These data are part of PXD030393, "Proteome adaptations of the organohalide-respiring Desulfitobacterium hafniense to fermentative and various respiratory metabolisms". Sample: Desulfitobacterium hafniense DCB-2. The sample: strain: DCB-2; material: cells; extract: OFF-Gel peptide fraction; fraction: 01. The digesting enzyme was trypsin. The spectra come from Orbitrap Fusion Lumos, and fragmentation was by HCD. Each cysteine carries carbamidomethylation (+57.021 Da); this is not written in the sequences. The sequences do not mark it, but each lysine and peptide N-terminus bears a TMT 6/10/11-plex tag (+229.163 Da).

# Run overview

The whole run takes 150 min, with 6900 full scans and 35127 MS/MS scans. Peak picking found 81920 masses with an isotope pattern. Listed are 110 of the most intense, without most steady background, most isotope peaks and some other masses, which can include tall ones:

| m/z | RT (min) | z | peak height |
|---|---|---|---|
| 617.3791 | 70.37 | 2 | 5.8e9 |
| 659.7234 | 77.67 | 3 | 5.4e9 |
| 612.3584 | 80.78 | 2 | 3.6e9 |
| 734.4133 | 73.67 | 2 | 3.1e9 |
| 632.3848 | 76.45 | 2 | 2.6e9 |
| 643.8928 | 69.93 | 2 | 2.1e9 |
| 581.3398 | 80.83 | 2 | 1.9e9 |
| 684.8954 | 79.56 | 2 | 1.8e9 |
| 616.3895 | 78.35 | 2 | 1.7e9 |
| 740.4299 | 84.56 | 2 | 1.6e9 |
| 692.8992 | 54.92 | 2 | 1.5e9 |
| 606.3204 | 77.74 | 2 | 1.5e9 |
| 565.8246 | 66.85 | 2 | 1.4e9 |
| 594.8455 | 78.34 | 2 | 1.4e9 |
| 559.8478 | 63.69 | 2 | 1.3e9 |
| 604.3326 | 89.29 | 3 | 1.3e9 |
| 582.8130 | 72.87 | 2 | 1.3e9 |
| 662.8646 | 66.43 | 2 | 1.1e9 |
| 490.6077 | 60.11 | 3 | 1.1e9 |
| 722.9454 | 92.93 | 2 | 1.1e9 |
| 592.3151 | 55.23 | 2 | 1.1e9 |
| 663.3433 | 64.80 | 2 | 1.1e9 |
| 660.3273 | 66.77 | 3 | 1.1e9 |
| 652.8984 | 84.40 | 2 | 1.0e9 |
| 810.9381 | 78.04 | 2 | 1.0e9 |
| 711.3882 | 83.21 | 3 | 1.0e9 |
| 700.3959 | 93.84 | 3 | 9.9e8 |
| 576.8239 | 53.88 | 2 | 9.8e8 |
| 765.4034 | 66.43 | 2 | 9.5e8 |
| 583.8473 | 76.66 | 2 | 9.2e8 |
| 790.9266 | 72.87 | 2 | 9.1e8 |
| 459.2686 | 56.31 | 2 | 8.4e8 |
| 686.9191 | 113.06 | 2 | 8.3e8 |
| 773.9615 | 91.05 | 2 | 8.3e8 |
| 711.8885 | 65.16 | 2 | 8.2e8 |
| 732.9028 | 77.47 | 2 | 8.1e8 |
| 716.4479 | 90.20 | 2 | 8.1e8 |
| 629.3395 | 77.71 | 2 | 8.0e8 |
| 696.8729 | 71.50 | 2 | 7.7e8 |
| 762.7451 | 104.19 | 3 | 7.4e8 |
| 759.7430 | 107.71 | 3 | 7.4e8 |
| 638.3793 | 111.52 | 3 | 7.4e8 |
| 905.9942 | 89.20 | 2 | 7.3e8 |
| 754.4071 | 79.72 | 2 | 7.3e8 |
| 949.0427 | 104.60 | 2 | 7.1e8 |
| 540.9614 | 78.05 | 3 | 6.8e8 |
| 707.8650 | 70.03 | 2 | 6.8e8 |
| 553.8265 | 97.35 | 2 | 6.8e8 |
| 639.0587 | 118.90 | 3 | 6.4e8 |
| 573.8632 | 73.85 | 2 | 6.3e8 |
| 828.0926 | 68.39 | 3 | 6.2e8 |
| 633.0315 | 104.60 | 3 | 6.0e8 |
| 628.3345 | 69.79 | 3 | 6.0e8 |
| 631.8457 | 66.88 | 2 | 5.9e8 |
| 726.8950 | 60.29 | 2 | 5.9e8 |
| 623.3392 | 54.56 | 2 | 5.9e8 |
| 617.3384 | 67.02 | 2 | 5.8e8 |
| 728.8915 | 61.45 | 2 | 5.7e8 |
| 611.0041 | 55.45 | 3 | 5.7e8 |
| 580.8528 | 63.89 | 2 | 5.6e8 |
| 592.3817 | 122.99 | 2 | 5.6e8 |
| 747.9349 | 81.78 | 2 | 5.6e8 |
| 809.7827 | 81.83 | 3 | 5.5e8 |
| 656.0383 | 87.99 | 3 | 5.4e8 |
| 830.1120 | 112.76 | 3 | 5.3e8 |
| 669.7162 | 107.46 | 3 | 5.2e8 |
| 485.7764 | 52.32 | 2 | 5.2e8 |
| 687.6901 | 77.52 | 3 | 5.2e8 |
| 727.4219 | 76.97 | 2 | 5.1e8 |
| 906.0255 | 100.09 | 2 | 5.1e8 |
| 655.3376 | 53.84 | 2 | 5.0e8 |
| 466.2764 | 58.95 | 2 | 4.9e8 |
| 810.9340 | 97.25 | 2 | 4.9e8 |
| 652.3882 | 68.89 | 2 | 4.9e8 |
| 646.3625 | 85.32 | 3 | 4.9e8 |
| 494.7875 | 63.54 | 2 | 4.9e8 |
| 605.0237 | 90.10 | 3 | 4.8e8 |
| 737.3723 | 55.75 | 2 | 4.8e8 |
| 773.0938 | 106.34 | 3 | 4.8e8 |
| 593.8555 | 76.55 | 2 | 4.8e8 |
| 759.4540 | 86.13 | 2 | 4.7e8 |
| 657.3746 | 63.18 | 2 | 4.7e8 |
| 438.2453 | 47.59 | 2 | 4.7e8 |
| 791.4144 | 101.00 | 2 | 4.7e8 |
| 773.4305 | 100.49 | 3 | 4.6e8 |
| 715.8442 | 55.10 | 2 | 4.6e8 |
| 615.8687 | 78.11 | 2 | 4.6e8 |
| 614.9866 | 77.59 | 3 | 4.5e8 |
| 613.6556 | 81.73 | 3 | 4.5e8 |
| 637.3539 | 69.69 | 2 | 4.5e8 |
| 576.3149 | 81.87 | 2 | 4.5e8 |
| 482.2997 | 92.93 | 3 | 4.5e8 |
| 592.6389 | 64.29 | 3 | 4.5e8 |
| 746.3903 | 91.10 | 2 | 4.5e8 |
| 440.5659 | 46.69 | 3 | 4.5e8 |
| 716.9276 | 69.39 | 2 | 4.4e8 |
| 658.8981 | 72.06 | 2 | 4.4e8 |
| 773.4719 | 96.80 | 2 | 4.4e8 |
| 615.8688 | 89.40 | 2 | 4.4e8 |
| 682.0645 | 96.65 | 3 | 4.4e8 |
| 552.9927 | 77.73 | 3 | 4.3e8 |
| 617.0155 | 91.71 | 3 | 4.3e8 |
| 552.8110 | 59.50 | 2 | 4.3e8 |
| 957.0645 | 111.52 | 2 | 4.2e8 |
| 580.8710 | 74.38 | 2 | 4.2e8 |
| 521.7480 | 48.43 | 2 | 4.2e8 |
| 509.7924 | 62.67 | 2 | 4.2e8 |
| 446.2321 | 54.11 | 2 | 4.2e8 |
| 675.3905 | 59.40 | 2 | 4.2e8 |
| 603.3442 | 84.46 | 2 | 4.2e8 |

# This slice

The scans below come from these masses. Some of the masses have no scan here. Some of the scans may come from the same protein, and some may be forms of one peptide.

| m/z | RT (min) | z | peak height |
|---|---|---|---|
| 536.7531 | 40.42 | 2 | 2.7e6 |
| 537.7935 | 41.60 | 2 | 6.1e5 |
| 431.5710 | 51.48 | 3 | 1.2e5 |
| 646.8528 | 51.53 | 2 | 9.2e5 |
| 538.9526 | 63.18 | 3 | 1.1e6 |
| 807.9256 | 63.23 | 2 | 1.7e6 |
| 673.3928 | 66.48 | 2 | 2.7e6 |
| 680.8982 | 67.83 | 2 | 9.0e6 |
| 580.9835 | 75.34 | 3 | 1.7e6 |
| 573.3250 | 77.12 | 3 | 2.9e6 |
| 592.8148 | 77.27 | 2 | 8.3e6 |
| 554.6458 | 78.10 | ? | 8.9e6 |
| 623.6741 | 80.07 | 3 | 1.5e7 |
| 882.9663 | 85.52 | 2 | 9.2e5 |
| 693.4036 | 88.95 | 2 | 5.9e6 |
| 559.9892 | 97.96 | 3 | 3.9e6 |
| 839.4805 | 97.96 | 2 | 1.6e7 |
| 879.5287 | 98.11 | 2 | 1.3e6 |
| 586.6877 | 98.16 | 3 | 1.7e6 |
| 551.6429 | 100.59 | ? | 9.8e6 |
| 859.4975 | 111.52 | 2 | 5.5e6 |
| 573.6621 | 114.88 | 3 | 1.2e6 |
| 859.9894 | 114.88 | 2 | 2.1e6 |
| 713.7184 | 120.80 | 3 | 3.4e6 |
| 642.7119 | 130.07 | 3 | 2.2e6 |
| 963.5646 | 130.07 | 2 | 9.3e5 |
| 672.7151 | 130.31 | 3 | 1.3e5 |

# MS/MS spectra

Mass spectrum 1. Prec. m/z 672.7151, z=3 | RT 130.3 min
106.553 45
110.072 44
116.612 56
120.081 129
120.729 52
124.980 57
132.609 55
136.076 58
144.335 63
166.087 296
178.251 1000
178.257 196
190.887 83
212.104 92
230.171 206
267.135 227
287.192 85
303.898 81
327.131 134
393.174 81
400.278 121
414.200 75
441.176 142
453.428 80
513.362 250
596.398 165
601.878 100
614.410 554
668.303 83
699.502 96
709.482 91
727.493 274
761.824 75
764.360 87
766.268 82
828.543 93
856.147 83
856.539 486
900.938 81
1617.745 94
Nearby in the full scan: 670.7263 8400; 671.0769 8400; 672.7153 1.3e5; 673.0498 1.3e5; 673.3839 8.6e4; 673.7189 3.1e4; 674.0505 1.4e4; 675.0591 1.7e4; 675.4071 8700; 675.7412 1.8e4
Proposed sequence: unknown

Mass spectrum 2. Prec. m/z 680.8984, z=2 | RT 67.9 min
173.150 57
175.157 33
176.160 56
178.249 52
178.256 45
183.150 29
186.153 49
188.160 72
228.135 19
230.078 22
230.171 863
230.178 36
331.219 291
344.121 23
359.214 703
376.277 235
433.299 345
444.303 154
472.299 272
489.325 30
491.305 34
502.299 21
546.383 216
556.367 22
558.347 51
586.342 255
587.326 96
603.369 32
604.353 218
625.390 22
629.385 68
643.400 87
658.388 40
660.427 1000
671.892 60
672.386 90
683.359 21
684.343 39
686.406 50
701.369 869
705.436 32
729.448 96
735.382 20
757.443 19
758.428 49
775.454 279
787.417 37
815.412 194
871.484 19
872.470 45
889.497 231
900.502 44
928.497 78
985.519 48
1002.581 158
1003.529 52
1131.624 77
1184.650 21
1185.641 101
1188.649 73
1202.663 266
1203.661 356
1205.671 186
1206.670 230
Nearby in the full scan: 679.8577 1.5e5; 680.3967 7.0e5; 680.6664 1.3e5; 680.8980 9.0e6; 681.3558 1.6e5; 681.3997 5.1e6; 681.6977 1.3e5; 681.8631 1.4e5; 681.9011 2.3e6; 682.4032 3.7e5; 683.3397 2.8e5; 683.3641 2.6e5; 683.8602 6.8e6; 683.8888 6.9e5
Proposed sequence: EINN(deam)NLGK (99%)
Protein: Asp23/Gls24 family envelope stress response protein (Dhaf_3838, B8FS66)
Assignments: y4 (660.427), b4 (701.369), tag ion (230.171), b1 (359.214), y2 (433.299), a1 (331.219), y5 (775.454), b2 (472.299), b3 (586.342), y1 (376.277), y6 (889.497), y3 (546.383), b5 (815.412), y7 (1002.581), a2 (444.303), precursor-NH3 2+ (672.386), y4-NH3 (643.400), b6 (928.497), precursor-H2O 2+ (671.892), a3 (558.347), y5-NH3 (758.428), b7 (985.519), y6-NH3 (872.470), a6 (900.502), b4-NH3 (684.343), a5 (787.417), int. NN(deam)N (344.121), int. NN(deam) (230.078), b4-H2O (683.359), int. IN (228.135)

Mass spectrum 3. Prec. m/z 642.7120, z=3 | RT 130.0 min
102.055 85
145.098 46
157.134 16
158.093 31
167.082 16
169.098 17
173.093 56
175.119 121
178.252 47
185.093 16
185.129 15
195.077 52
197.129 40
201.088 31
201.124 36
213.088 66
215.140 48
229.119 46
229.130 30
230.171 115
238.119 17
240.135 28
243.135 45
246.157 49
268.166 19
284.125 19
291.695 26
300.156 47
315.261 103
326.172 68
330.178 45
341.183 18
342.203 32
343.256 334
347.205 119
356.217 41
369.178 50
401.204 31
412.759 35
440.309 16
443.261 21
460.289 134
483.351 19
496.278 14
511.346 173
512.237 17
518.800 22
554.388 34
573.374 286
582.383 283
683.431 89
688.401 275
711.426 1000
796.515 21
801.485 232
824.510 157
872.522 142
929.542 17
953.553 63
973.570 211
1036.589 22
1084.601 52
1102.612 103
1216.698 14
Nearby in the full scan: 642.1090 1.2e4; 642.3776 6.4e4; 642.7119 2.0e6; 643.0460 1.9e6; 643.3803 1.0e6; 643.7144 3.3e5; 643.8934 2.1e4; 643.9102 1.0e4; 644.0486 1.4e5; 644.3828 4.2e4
Proposed sequence: IPAAEIETALDILTAR (99%)
Protein: Putative Se/S carrier protein-like domain-containing protein (Dhaf_3909, B8FSD6)
Assignments: b5 (711.426), b1 (343.256), y5 (573.374), b4 (582.383), y6 (688.401), y7 (801.485), y9 (973.570), b3 (511.346), b6 (824.510), y8 (872.522), y4 (460.289), y1 (175.119), y3 (347.205), tag ion (230.171), a1 (315.261), y10 (1102.612), a5 (683.431), Imm-E (102.055), b7 (953.553), int. TA (173.093), y10-H2O (1084.601), int. PAAE (369.178), y2 (246.157), int. LT (215.140), int. ALD (300.156), int. LD (229.119), int. TA-CO (145.098), int. EI (243.135), y3-NH3 (330.178), int. LT-H2O (197.129), int. LD-CO (201.124), a4 (554.388), int. LDI (342.203), int. TALD (401.204), y1-NH3 (158.093), int. AE (201.088), y2-NH3 (229.130), int. PAA (240.135), b8-H2O (1036.589), a6 (796.515), y4-NH3 (443.261), a3 (483.351), int. PA (169.098), b2 (440.309), int. AL-CO (157.134), int. AL (185.129), y14 3+ (496.278)

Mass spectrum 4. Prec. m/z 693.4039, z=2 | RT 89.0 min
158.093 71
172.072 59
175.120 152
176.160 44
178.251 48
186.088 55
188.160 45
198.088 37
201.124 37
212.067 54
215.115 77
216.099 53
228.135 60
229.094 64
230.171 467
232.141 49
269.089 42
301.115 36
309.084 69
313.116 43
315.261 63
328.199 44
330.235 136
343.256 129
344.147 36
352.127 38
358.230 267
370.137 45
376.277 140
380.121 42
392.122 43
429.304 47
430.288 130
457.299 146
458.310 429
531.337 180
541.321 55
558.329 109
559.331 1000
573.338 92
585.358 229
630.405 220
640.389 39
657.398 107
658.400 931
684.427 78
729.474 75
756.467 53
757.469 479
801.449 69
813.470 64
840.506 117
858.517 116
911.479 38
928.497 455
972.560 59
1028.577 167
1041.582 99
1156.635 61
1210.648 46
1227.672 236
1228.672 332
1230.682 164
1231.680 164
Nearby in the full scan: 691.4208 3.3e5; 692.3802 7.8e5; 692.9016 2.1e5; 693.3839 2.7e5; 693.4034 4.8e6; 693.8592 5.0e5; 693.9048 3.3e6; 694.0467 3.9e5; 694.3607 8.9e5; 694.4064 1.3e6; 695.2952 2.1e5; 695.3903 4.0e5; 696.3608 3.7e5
Proposed sequence: QVQVEDLLGR (99%)
Protein: Polysaccharide biosynthesis protein CapD (Dhaf_4505, B8FWK8)
Assignments: tag ion (230.171), b6 (928.497), y4 (458.310), b1 (358.230), b3 (585.358), y9 (1028.577), y1 (175.120), b2 (457.299), a1 (330.235), b7 (1041.582), y5 (573.338), b4 (684.427), y2-NH3 (215.115), y1-NH3 (158.093), y7 (801.449), b5 (813.470), y2 (232.141), a2 (429.304), y3-NH3 (328.199), b6-NH3 (911.479), int. VED (344.147)

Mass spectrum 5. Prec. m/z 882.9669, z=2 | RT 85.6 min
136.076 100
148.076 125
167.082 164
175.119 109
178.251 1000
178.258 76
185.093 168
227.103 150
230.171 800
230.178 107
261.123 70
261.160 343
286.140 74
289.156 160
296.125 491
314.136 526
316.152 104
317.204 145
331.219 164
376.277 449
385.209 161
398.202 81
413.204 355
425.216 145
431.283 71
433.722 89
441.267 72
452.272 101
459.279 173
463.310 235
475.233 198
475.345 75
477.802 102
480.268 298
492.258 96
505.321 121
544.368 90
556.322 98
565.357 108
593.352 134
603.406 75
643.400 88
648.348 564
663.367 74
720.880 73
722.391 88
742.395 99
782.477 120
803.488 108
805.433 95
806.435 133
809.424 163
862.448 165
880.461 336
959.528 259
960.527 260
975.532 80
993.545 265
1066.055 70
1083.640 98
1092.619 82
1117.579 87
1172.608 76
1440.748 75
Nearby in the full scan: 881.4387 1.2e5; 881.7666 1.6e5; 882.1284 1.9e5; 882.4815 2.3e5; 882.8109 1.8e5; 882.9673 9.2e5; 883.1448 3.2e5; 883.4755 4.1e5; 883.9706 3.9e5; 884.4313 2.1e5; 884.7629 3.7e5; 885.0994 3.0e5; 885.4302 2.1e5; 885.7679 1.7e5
Proposed sequence: TQPGEIFN(deam)GVPYGR (75%) / another sequence or form (25%)
Protein: Putative restriction endonuclease domain-containing protein (Dhaf_1002, B8FYH5), if the peptide is right
Assignments: tag ion (230.171), y6 (648.348), y4-NH3 (475.233), b2 (459.279), b1 (331.219), y1 (175.119), Imm-Y (136.076), b5 (742.395), y4 (492.258), b8 (1117.579), b2-H2O (441.267), a2 (431.283)

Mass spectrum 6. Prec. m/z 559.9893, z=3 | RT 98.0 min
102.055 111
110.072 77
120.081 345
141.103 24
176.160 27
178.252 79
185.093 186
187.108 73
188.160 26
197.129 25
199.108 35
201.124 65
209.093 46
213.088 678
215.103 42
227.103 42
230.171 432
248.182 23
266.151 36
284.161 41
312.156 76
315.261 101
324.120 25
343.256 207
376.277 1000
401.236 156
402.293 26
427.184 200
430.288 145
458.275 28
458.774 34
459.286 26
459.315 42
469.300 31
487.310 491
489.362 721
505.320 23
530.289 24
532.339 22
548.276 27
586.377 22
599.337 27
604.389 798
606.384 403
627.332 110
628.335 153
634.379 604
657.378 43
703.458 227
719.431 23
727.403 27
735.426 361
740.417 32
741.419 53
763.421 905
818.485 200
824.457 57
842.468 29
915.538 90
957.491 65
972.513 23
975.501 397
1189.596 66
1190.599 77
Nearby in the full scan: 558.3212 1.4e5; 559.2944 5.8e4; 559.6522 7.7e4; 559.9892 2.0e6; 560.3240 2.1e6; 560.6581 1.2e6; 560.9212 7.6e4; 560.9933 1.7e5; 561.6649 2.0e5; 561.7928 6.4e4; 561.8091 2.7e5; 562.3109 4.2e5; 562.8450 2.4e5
Proposed sequence: LSGFEPDVDIK (99%)
Protein: Polysaccharide biosynthesis protein CapD (Dhaf_4505, B8FWK8)
Assignments: y1 (376.277), b5 (763.421), y3 (604.389), y2 (489.362), int. PD (213.088), b4 (634.379), b3 (487.310), tag ion (230.171), a4 (606.384), b7 (975.501), a5 (735.426), Imm-F (120.081), y4 (703.458), b1 (343.256), y5 (818.485), int. PDVD (427.184), int. PD-CO (185.093), y5-NH3 2+ (401.236), b2 (430.288), Imm-E (102.055), a1 (315.261), y6 (915.538), b9 M+1 (1190.599), int. PDV (312.156), int. DV-CO (187.108), b9 (1189.596), b7-H2O (957.491), int. EP-H2O (209.093), int. DV (215.103), int. EP (227.103), a3 (459.315), int. EP-CO (199.108), b3-H2O (469.300), b6-H2O (842.468), y6 2+ (458.275), a2 (402.293), y3-H2O (586.377)

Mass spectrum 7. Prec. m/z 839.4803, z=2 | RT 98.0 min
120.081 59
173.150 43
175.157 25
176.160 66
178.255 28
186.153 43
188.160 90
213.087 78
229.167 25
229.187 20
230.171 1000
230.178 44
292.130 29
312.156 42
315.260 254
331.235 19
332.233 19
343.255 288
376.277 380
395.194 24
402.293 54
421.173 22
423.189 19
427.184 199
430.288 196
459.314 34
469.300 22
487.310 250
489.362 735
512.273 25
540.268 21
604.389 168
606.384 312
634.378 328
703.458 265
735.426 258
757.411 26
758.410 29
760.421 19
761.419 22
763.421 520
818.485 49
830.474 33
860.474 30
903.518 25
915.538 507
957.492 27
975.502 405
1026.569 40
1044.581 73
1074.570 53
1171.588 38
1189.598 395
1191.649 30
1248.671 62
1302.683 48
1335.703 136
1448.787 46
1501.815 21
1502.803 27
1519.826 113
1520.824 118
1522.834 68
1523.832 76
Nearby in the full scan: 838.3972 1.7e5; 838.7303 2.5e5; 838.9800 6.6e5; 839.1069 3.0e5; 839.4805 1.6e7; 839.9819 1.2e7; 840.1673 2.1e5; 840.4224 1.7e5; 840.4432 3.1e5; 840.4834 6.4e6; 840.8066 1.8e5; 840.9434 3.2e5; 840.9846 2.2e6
Same neutral mass as scan 6, in a different charge state and at about the same time. The peaks in common include scan 6's b7, b9, y1, y2, y3, y4, y5 and y6.
Proposed sequence: LSGFEPDVDIK (99%)
Protein: Polysaccharide biosynthesis protein CapD (Dhaf_4505, B8FWK8)
Assignments: tag ion (230.171), y2 (489.362), b5 (763.421), y6 (915.538), b7 (975.502), b9 (1189.598), y1 (376.277), b4 (634.378), a4 (606.384), b1 (343.255), y4 (703.458), a5 (735.426), a1 (315.260), b3 (487.310), int. PDVD (427.184), b2 (430.288), y3 (604.389), y10 (1335.703), int. PD (213.087), y7 (1044.581), y9 (1248.671), Imm-F (120.081), a2 (402.293), b8 (1074.570), y5 (818.485), b10 (1302.683), int. PDV (312.156), y7-H2O (1026.569), b9-H2O (1171.588), a3 (459.314), precursor-H2O 2+ (830.474), y8 (1191.649), b6 (860.474), int. SGF (292.130), b7-H2O (957.492), b3-H2O (469.300), int. SGFE (421.173), int. PDVDI (540.268)

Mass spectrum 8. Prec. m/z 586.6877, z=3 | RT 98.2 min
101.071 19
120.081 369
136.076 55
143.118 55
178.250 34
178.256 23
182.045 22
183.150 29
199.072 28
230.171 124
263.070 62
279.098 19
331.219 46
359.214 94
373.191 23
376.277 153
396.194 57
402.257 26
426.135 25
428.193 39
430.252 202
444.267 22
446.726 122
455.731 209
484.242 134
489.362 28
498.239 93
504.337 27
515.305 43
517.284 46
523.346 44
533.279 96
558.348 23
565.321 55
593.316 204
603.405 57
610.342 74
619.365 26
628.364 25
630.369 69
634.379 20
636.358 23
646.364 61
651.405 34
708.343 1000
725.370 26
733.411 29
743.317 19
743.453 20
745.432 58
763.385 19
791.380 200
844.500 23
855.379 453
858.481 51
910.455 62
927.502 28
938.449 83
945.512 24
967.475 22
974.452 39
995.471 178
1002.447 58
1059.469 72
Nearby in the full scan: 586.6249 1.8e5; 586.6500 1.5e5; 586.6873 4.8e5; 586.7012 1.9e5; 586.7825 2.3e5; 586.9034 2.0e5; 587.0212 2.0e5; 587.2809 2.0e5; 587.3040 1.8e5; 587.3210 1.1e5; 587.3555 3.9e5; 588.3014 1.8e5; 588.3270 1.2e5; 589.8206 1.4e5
Proposed sequence: TGELLDSPINIK (90%)
Protein: Uncharacterized protein (Dhaf_1807, B8FQG1)
Assignments: y1 (376.277), tag ion (230.171), b4 (630.369), y3 (603.405), b6 (858.481), b1 (331.219), b3 (517.284), b7-H2O (927.502), y2 (489.362), b7 (945.512), b5 (743.453)

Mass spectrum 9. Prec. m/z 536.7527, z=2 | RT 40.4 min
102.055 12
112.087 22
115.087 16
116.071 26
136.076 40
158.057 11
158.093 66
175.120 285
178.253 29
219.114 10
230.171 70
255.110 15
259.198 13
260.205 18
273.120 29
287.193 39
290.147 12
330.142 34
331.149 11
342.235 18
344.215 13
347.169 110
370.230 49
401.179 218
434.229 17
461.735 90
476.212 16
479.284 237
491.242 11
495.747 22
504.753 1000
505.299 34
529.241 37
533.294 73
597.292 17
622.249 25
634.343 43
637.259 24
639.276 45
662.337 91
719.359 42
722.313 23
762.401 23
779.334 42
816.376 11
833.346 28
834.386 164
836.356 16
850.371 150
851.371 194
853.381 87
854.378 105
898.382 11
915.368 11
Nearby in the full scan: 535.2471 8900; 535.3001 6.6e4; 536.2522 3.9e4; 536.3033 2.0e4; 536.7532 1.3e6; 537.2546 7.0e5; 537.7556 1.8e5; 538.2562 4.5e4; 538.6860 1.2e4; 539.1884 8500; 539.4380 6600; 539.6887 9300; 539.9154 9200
Proposed sequence: GM(ox)YEGDR (99%)
Protein: UvrABC system protein B (uvrB, B8FYX8)
Assignments: precursor-CH4SO 2+ (504.753), y1 (175.120), b6-CH4SO (834.386), y3 (347.169), b4-CH4SO (662.337), b3-CH4SO (533.294), tag ion (230.171), y1-NH3 (158.093), b2-CH4SO (370.230), y5 (639.276), b5-CH4SO (719.359), Imm-Y (136.076), b1 (287.193), y3-NH3 (330.142), y2-NH3 (273.120), y5-NH3 (622.249), y6-CH4SO (722.313), Imm-R-NH3 (112.087), b3 (597.292), b2 (434.229), y4 (476.212), a1 (259.198), y2 (290.147), Imm-E (102.055), b6 (898.382)

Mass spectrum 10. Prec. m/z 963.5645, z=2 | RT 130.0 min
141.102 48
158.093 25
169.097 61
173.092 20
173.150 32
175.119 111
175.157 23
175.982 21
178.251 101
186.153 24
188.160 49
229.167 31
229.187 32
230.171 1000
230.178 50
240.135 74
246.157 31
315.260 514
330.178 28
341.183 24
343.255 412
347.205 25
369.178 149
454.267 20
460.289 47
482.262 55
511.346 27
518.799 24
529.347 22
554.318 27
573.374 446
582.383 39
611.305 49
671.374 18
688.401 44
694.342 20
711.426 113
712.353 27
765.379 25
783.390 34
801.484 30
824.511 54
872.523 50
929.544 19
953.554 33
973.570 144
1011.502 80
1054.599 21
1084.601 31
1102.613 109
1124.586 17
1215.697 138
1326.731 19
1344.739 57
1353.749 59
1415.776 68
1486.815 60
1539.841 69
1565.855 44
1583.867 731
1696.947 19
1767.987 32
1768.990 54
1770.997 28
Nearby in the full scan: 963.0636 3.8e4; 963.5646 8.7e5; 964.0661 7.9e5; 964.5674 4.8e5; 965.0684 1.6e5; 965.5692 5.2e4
The same neutral mass as scan 3, in a different charge state and at about the same time. The peaks in common include that scan's y3, y4, y5, y6, y7, y8, y9 and y10.
Proposed sequence: IPAAEIETALDILTAR (99%)
Protein: Putative Se/S carrier protein-like domain-containing protein (Dhaf_3909, B8FSD6)
Assignments: tag ion (230.171), y15 (1583.867), a1 (315.260), y5 (573.374), b1 (343.255), int. PAAE (369.178), y9 (973.570), y11 (1215.697), b5 (711.426), y1 (175.119), y10 (1102.613), int. PAA (240.135), y13 (1415.776), int. PA (169.097), y14 (1486.815), b11 (1353.749), y12 (1344.739), int. PAAEI (482.262), b6 (824.511), y8 (872.523), int. PAAEIE (611.305), int. PA-CO (141.102), y4 (460.289), y15-H2O (1565.855), y6 (688.401), b4 (582.383), b7 (953.554), y10-H2O (1084.601), y2 (246.157), y7 (801.484), y3-NH3 (330.178), b3 (511.346), y1-NH3 (158.093), y3 (347.205), b8 (1054.599), int. TA (173.092), y12-H2O (1326.731), y6-NH3 (671.374)

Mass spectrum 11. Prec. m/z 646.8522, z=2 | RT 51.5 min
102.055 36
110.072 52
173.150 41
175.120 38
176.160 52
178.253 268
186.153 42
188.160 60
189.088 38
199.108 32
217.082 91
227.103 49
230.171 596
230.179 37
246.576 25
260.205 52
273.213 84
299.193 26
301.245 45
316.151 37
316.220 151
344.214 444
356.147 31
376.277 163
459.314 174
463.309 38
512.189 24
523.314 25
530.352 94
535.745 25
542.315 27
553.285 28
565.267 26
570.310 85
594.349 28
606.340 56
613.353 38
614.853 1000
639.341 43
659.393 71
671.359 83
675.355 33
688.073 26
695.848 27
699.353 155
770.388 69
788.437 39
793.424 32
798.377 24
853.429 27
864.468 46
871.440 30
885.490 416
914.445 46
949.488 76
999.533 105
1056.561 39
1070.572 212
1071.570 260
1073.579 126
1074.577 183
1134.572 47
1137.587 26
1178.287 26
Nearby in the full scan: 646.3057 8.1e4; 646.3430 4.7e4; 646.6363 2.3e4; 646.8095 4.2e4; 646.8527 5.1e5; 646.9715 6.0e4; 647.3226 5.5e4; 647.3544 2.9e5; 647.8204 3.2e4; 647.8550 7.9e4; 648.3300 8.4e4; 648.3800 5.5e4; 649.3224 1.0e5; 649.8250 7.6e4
Proposed sequence: NPEEAM(ox)K (99%)
Protein: Polysaccharide biosynthesis protein CapD (Dhaf_4505, B8FWK8)
Assignments: precursor-CH4SO 2+ (614.853), tag ion (230.171), b1 (344.214), y6-CH4SO (885.490), y2-CH4SO (459.314), y1 (376.277), b4 (699.353), a1 (316.220), y3-CH4SO (530.352), b3 (570.310), a4 (671.359), y6 (949.488), y4-CH4SO (659.393), b5 (770.388), y5-CH4SO (788.437), Imm-E (102.055), b3-NH3 (553.285), y3 (594.349), b6-CH4SO (853.429), a3 (542.315), y2 (523.314)

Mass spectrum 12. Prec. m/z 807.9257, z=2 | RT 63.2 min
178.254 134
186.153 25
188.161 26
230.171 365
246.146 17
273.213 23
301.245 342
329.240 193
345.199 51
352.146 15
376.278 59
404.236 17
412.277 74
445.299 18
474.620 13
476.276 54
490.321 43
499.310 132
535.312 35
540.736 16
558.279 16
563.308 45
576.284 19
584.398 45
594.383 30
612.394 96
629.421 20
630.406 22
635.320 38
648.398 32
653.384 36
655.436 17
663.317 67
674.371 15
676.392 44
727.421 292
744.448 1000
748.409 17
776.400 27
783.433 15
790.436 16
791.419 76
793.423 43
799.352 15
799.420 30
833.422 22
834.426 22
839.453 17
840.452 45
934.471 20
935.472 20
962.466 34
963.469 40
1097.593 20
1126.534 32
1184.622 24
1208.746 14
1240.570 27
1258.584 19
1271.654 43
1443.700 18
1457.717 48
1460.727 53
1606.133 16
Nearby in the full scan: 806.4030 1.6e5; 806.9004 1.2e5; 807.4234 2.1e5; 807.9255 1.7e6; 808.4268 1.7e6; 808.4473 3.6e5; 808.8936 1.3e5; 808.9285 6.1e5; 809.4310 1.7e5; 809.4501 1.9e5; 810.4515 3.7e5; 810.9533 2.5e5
Proposed sequence: DSSGSIGEYNK (90%)
Protein: Transcriptional regulator, MerR family (Dhaf_3961, B8FSI6)
Assignments: tag ion (230.171), b5 (663.317), y1 (376.278), b1 (345.199), y2 (490.321), b8 M+1 (963.469), a5 (635.320), y3 (653.384), b8 (962.466), b6 (776.400), b7 M+1 (834.426), b7 (833.422), a8 M+1 (935.472), a8 (934.471), b4 (576.284), a6 (748.409), y5 (839.453), a2 (404.236), b4-H2O (558.279)

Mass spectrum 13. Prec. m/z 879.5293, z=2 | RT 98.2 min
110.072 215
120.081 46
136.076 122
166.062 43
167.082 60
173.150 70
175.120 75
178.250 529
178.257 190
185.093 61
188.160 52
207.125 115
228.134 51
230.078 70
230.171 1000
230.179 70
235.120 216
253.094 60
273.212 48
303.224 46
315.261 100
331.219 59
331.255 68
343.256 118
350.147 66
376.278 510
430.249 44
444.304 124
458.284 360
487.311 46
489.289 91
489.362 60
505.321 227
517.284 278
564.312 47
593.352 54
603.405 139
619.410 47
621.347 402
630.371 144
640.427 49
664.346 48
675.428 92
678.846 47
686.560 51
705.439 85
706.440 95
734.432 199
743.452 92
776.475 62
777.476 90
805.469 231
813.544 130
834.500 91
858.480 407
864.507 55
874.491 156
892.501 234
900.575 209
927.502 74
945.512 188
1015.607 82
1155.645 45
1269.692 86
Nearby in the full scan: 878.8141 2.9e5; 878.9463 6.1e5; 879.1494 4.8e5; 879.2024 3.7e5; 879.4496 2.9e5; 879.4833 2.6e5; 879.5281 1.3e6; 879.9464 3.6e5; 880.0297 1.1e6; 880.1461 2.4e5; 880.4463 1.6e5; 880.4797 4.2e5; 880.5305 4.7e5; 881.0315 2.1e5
Same neutral mass as scan 8, in a different charge state and at about the same time. Recurring here: that scan's b3, b4, b5, b6, b7, y1, y2 and y3.
Proposed sequence: TGELLDSPINIK (99%)
Protein: Uncharacterized protein (Dhaf_1807, B8FQG1)
Assignments: tag ion (230.171), y1 (376.278), b6 (858.480), b3 (517.284), y6 (900.575), b7 (945.512), b4 (630.371), y3 (603.405), y5 (813.544), b5 (743.452), a3 (489.289), b10 (1269.692), y7 (1015.607), b7-H2O (927.502), y2 (489.362), b1 (331.219), a1 (303.224), b9 (1155.645)

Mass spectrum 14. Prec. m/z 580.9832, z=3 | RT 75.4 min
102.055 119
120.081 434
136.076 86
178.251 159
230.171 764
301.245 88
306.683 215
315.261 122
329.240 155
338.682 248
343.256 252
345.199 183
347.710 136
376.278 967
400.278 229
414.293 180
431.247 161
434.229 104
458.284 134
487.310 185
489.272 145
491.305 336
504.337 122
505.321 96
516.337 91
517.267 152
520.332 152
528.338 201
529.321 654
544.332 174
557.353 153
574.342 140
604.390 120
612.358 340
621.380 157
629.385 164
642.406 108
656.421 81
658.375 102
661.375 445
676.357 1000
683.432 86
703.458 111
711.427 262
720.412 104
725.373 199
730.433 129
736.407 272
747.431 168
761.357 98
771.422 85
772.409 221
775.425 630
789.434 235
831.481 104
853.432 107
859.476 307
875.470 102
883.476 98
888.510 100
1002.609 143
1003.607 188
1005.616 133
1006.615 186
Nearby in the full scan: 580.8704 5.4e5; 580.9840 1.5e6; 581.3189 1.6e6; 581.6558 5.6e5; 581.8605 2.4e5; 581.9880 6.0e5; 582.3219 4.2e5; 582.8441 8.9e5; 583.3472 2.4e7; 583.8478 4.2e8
Proposed sequence: VAEM(ox)VIQSM(ox)DK (99%)
Protein: Polysaccharide biosynthesis protein CapD (Dhaf_4505, B8FWK8)
Assignments: b4 (676.357), y1 (376.278), tag ion (230.171), b3 (529.321), b5 (775.425), y4-CH4SO (661.375), b4-CH4SO (612.358), y2 (491.305), b5-CH4SO (711.427), y5-CH4SO (789.434), b2 (400.278), y4 (725.373), a5 (747.431), b1 (329.240), y3-CH4SO (574.342), Imm-E (102.055), y5 (853.432), b6 (888.510), a1 (301.245)

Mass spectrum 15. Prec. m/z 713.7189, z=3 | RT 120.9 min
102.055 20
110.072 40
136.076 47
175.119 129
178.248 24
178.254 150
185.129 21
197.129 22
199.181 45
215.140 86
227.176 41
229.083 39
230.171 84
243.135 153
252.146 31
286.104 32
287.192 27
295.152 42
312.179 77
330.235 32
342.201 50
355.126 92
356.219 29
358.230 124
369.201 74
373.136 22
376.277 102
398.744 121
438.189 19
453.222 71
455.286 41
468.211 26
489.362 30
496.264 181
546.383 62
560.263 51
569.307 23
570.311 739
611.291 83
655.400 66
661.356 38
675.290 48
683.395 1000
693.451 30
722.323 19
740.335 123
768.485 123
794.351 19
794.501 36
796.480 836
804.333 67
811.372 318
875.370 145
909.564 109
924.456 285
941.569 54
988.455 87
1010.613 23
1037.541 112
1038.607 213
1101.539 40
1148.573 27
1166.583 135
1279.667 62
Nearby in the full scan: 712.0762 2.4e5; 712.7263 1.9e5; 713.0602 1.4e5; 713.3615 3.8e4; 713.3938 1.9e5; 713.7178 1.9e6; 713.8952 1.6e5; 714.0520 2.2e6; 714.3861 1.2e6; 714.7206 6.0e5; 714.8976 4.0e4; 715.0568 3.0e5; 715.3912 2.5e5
Proposed sequence: GAPDLIIEILAEDTM(ox)HR (99%)
Protein: Putative restriction endonuclease domain-containing protein (Dhaf_1002, B8FYH5)
Assignments: b5 (683.395), b6 (796.480), b4 (570.311), y7-CH4SO (811.372), y8-CH4SO (924.456), b8 (1038.607), y4-CH4SO (496.264), int. IE (243.135), y7 (875.370), y10-CH4SO (1166.583), y1 (175.119), b2 (358.230), a6 (768.485), y6-CH4SO (740.335), y9-CH4SO (1037.541), b7 (909.564), y8 (988.455), int. IE-CO (215.140), tag ion (230.171), y5-CH4SO (611.291), y2 (312.179), y6 (804.333), a5 (655.400), y11-CH4SO (1279.667), y4 (560.263), int. DLI (342.201), y5 (675.290), int. LI-CO (199.181), y2-NH3 (295.152), b3 (455.286), int. LI (227.176), y9 (1101.539), Imm-H (110.072), a2 (330.235), int. IIE (356.219), b1 (287.192), a8 (1010.613), int. LA (185.129), Imm-E (102.055), y7 2+ (438.189)

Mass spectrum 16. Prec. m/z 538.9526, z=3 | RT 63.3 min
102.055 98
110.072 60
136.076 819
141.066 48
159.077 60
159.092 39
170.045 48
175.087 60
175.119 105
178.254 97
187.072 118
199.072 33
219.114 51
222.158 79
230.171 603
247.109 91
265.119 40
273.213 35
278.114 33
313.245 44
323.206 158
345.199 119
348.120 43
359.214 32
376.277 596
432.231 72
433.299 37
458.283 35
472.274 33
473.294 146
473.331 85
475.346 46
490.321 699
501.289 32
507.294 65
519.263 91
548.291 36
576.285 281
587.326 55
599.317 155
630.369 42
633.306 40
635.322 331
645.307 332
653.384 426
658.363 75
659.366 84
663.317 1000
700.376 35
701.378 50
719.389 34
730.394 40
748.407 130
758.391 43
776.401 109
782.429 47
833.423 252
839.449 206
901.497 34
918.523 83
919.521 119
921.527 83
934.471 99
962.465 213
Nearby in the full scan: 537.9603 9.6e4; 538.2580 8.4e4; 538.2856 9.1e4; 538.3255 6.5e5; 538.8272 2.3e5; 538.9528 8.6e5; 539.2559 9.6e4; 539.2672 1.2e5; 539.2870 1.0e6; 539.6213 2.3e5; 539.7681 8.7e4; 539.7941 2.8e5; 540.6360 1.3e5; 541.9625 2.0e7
Same neutral mass as scan 12, at another charge and at about the same time. Shared peaks include scan 12's b5, b6, b7, b8, y1, y2, y3 and y5.
Proposed sequence: DSSGSIGEYNK (99%)
Protein: Transcriptional regulator, MerR family (Dhaf_3961, B8FSI6)
Assignments: b5 (663.317), Imm-Y (136.076), y2 (490.321), tag ion (230.171), y1 (376.277), y3 (653.384), b5-H2O (645.307), a5 (635.322), b4 (576.285), b7 (833.423), b8 (962.465), y5 (839.449), y2-NH3 (473.294), a6 (748.407), b1 (345.199), int. GE (187.072), b6 (776.401), a8 (934.471), Imm-E (102.055), b3 (519.263), b2 (432.231), int. GE-CO (159.077), y4 (782.429), b6-H2O (758.391), a4 (548.291), int. YN (278.114)

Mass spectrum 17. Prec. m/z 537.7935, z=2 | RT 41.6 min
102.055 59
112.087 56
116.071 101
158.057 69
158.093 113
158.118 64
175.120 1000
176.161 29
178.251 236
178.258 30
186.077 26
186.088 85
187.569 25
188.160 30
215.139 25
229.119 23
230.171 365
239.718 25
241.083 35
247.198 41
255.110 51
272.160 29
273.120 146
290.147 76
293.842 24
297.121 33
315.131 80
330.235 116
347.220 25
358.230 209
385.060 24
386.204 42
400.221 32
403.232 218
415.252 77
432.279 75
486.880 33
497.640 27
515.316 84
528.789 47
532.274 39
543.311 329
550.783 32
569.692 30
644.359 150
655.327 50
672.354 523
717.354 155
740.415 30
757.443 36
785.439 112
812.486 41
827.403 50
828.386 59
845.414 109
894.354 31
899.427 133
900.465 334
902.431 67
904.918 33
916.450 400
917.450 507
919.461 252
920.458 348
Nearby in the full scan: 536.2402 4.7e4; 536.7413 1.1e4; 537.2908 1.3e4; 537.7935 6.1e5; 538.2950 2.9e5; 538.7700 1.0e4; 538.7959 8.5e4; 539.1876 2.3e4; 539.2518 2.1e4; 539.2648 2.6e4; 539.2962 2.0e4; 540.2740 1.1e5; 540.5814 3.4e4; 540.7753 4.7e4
Proposed sequence: QGQEIDR (99%)
Protein: UvrABC system protein B (uvrB, B8FYX8)
Assignments: y1 (175.120), b4 (672.354), tag ion (230.171), b6 (900.465), b3 (543.311), y3 (403.232), b1 (358.230), y6 (717.354), a4 (644.359), y2-NH3 (273.120), a1 (330.235), y1-NH3 (158.093), b5 (785.439), int. GQ (186.088), a3 (515.316), int. GQE (315.131), b2 (415.252), y2 (290.147), Imm-E (102.055), Imm-R-NH3 (112.087), b4-NH3 (655.327), precursor-H2O 2+ (528.789), y3-NH3 (386.204), y4 (532.274), a5 (757.443), int. GQE-H2O (297.121), int. ID (229.119)

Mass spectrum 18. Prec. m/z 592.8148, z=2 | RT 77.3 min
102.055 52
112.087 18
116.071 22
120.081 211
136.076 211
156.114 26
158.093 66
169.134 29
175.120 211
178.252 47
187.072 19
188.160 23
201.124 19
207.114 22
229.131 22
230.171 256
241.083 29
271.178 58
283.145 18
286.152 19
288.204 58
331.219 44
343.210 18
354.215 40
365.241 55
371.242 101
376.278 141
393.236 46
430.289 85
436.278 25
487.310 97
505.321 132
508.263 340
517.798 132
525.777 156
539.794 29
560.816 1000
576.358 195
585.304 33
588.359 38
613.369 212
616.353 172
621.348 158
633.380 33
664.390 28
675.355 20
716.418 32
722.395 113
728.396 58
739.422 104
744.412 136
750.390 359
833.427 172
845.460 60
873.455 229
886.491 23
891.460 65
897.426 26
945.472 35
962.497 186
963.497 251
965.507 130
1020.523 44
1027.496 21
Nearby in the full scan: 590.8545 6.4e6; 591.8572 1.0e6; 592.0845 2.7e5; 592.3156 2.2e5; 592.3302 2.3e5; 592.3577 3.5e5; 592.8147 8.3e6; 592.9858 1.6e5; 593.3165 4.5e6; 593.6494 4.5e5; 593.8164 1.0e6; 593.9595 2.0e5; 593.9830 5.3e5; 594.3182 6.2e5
Proposed sequence: YDLEM(ox)LR (99%)
Protein: UvrABC system protein B (uvrB, B8FYX8)
Assignments: precursor-CH4SO 2+ (560.816), b4 (750.390), b2 (508.263), tag ion (230.171), y5-CH4SO (613.369), Imm-Y (136.076), y1 (175.120), b5-CH4SO (833.427), b3 (621.348), a4 (722.395), y3-CH4SO (371.242), y1-NH3 (158.093), y6-CH4SO (728.396), y2 (288.204), y2-NH3 (271.178), a1 (365.241), Imm-E (102.055), b1 (393.236), b5 (897.426), Imm-R-NH3 (112.087)

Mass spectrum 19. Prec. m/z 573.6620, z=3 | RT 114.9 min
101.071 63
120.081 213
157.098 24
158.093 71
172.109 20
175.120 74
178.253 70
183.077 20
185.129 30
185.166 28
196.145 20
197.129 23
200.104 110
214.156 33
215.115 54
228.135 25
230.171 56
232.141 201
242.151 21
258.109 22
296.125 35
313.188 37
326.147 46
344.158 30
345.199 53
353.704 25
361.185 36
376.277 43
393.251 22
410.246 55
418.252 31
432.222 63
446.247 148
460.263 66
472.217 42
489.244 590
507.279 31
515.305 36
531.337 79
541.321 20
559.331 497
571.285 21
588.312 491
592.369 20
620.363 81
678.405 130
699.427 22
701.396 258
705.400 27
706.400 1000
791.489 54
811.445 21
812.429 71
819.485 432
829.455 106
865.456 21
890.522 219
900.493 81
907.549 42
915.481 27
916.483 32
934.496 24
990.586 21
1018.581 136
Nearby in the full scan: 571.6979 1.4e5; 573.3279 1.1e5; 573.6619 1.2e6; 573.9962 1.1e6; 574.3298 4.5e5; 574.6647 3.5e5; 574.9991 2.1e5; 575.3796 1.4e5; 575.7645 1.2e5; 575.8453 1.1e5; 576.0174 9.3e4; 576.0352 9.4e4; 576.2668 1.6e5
Proposed sequence: DTLFLAQLVGAEGR (99%)
Protein: Putative rRNA methylase (Dhaf_3485, B8FQ42)
Assignments: b4 (706.400), y5 (489.244), b3 (559.331), y6 (588.312), b5 (819.485), y7 (701.396), b6 (890.522), Imm-F (120.081), y2 (232.141), b2 (446.247), b7 (1018.581), a4 (678.405), int. AQ (200.104), y8 (829.455), y9 (900.493), a3 (531.337), y1 (175.120), y1-NH3 (158.093), y8-NH3 (812.429), Imm-Q (101.071), y4 (432.222), tag ion (230.171), y2-NH3 (215.115), a5 (791.489), b1 (345.199), y5-NH3 (472.217), int. LAQ (313.188), y3 (361.185), int. QL-CO (214.156), a2 (418.252), int. LA (185.129), y3-NH3 (344.158), int. VGA (228.135), int. VG (157.098), int. GAE (258.109), y8-H2O (811.445), a7 (990.586), int. QL (242.151), y6-NH3 (571.285), int. AQ-CO (172.109), b3-H2O (541.321)

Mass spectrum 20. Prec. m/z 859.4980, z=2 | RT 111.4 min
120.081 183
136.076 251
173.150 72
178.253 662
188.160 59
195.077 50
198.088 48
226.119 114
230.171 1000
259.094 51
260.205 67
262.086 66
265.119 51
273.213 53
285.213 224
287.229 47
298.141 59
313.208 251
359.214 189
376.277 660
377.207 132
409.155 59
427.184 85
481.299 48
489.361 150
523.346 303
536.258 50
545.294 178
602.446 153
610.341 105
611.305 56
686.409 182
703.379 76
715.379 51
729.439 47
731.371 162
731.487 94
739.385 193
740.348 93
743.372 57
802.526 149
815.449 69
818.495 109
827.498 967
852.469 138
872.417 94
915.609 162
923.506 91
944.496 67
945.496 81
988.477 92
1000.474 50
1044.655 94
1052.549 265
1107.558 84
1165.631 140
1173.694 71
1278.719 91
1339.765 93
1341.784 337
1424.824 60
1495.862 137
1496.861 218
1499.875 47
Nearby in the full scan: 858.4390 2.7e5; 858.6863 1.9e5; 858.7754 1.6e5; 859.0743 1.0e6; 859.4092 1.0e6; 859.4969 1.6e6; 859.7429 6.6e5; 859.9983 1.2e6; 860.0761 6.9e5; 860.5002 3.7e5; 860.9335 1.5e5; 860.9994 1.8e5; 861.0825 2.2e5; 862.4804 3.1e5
Proposed sequence: M(ox)PAEELAELLK (99%)
Protein: UvrABC system protein B (uvrB, B8FYX8)
Assignments: tag ion (230.171), precursor-CH4SO 2+ (827.498), y1 (376.277), y10 (1341.784), b8-CH4SO (1052.549), b5-CH4SO (739.385), b3 (545.294), y6 (915.609), y3 (602.446), y2 (489.361), y5 (802.526), b9-CH4SO (1165.631), b6-CH4SO (852.469), b1 (377.207), b4-CH4SO (610.341), y4 (731.487), y7 (1044.655), b7-CH4SO (923.506), b10-CH4SO (1278.719), int. PAEE (427.184), y8 (1173.694), int. PAE (298.141), int. PAEELA (611.305), b3-CH4SO (481.299)

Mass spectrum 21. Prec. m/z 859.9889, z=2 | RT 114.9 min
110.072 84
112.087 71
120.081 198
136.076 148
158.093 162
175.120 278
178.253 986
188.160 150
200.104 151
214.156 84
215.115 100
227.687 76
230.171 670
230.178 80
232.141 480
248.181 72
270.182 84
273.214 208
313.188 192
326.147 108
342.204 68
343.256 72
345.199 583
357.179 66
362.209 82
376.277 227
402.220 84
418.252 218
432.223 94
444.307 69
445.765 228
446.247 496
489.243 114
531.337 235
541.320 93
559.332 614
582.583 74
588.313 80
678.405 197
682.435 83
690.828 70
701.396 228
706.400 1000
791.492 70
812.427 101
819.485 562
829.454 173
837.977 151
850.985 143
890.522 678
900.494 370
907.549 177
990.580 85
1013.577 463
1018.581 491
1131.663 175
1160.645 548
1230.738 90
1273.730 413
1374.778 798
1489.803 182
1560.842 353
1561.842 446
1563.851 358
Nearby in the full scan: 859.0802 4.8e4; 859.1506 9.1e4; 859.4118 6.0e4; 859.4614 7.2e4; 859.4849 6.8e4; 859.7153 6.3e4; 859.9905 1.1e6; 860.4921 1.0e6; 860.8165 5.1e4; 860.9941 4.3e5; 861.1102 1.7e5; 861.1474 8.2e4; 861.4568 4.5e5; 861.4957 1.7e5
The same neutral mass as scan 19, in a different charge state and at about the same time. The peaks in common include that scan's y1, y2, y4, y5, y6, y7, y8 and y9.
Proposed sequence: DTLFLAQLVGAEGR (99%)
Protein: Putative rRNA methylase (Dhaf_3485, B8FQ42)
Assignments: b4 (706.400), y13 (1374.778), b6 (890.522), tag ion (230.171), b3 (559.332), b1 (345.199), b5 (819.485), y11 (1160.645), b2 (446.247), b7 (1018.581), y2 (232.141), y10 (1013.577), y12 (1273.730), y9 (900.494), y1 (175.120), a3 (531.337), y7 (701.396), a2 (418.252), Imm-F (120.081), a4 (678.405), int. LAQ (313.188), b8 (1131.663), y8 (829.454), y1-NH3 (158.093), int. AQ (200.104), precursor-H2O 2+ (850.985), y5 (489.243), y8-NH3 (812.427), y2-NH3 (215.115), y4 (432.223), b3-H2O (541.320), b9 (1230.738), a7 (990.580), int. LVG (270.182), int. TLF (362.209), y6 (588.313), Imm-R-NH3 (112.087), a5 (791.492), int. VGAE (357.179)

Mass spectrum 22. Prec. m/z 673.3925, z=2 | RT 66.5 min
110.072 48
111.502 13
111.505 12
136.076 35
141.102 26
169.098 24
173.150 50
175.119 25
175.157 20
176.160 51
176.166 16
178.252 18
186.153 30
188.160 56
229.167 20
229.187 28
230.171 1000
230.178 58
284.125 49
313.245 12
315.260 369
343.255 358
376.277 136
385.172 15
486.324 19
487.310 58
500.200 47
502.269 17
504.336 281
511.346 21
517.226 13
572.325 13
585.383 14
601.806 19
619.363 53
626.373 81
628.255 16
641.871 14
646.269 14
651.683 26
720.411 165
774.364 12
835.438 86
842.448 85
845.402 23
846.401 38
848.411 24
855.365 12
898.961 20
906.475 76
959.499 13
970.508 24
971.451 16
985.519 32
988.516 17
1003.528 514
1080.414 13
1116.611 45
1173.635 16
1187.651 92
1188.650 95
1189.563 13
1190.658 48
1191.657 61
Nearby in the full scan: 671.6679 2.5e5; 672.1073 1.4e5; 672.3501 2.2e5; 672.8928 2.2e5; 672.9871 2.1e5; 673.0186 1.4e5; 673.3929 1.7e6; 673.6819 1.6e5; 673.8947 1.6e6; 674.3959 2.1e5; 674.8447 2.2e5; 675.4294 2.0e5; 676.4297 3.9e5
Proposed sequence: LPADTDQK (99%)
Protein: Putative restriction endonuclease domain-containing protein (Dhaf_1002, B8FYH5)
Assignments: tag ion (230.171), y7 (1003.528), a1 (315.260), b1 (343.255), y2 (504.336), y4 (720.411), y1 (376.277), y5 (835.438), b6 (842.448), b4 (626.373), y6 (906.475), y2-NH3 (487.310), y3 (619.363), int. PAD (284.125), int. PADTD (500.200), y7-H2O (985.519), int. PA-CO (141.102), b7 (970.508), int. PA (169.098), b3 (511.346), y2-H2O (486.324), y7 2+ (502.269), int. PADTDQ (628.255), int. PADT (385.172)

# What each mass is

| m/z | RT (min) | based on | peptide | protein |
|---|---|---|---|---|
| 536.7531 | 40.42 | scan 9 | GM(ox)YEGDR | uvrB |
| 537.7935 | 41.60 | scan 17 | QGQEIDR | uvrB |
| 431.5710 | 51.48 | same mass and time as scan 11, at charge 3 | NPEEAM(ox)K | Polysaccharide biosynthesis protein CapD (B8FWK8) |
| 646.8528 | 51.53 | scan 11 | NPEEAM(ox)K | Polysaccharide biosynthesis protein CapD (B8FWK8) |
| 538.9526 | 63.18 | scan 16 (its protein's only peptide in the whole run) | DSSGSIGEYNK | Transcriptional regulator, MerR family (B8FSI6) (rests on one peptide) |
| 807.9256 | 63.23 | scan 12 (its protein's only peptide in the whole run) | DSSGSIGEYNK | Transcriptional regulator, MerR family (B8FSI6) (rests on one peptide) |
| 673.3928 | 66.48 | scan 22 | LPADTDQK | Putative restriction endonuclease domain-containing protein (B8FYH5) |
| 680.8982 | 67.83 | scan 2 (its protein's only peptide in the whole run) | EINN(deam)NLGK | Asp23/Gls24 family envelope stress response protein (B8FS66) (rests on one peptide) |
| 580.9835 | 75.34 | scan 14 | VAEM(ox)VIQSM(ox)DK | Polysaccharide biosynthesis protein CapD (B8FWK8) |
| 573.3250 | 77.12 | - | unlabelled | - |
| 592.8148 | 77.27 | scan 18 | YDLEM(ox)LR | uvrB |
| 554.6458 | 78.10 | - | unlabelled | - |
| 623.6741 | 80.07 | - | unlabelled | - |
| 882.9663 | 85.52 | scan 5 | TQPGEIFN(deam)GVPYGR (uncertain) | Putative restriction endonuclease domain-containing protein (B8FYH5), if the peptide is right |
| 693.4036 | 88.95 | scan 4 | QVQVEDLLGR | Polysaccharide biosynthesis protein CapD (B8FWK8) |
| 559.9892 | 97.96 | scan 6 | LSGFEPDVDIK | Polysaccharide biosynthesis protein CapD (B8FWK8) |
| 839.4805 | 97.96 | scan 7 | LSGFEPDVDIK | Polysaccharide biosynthesis protein CapD (B8FWK8) |
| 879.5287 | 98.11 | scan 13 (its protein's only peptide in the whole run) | TGELLDSPINIK | Uncharacterized protein (B8FQG1) (rests on one peptide) |
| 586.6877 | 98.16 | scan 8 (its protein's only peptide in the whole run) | TGELLDSPINIK | Uncharacterized protein (B8FQG1) (rests on one peptide) |
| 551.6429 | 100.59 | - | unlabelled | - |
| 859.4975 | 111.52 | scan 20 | M(ox)PAEELAELLK | uvrB |
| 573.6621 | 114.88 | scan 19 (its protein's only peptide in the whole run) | DTLFLAQLVGAEGR | Putative rRNA methylase (B8FQ42) (rests on one peptide) |
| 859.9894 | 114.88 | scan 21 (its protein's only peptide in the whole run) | DTLFLAQLVGAEGR | Putative rRNA methylase (B8FQ42) (rests on one peptide) |
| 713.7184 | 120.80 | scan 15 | GAPDLIIEILAEDTM(ox)HR | Putative restriction endonuclease domain-containing protein (B8FYH5) |
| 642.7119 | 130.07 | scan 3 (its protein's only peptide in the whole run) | IPAAEIETALDILTAR | Putative Se/S carrier protein-like domain-containing protein (B8FSD6) (rests on one peptide) |
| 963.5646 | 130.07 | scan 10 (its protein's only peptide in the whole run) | IPAAEIETALDILTAR | Putative Se/S carrier protein-like domain-containing protein (B8FSD6) (rests on one peptide) |
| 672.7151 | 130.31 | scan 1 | unlabelled | - |

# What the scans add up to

- Scans 4, 6, 7, 11 and 14: 4 peptides of Polysaccharide biosynthesis protein CapD (Dhaf_4505, B8FWK8). These scans cover residues 249-258, 368-374, 416-426 and 515-525 of its 610 residues.
- Scans 9, 17, 18 and 20: 4 peptides of UvrABC system protein B (uvrB, B8FYX8). These scans cover residues 161-167, 290-296, 347-353 and 610-620 of its 683 residues.
- Scans 15 and 22: 2 peptides of Putative restriction endonuclease domain-containing protein (Dhaf_1002, B8FYH5). These scans cover residues 77-84 and 112-128 of its 195 residues. Scan 5 may belong here too.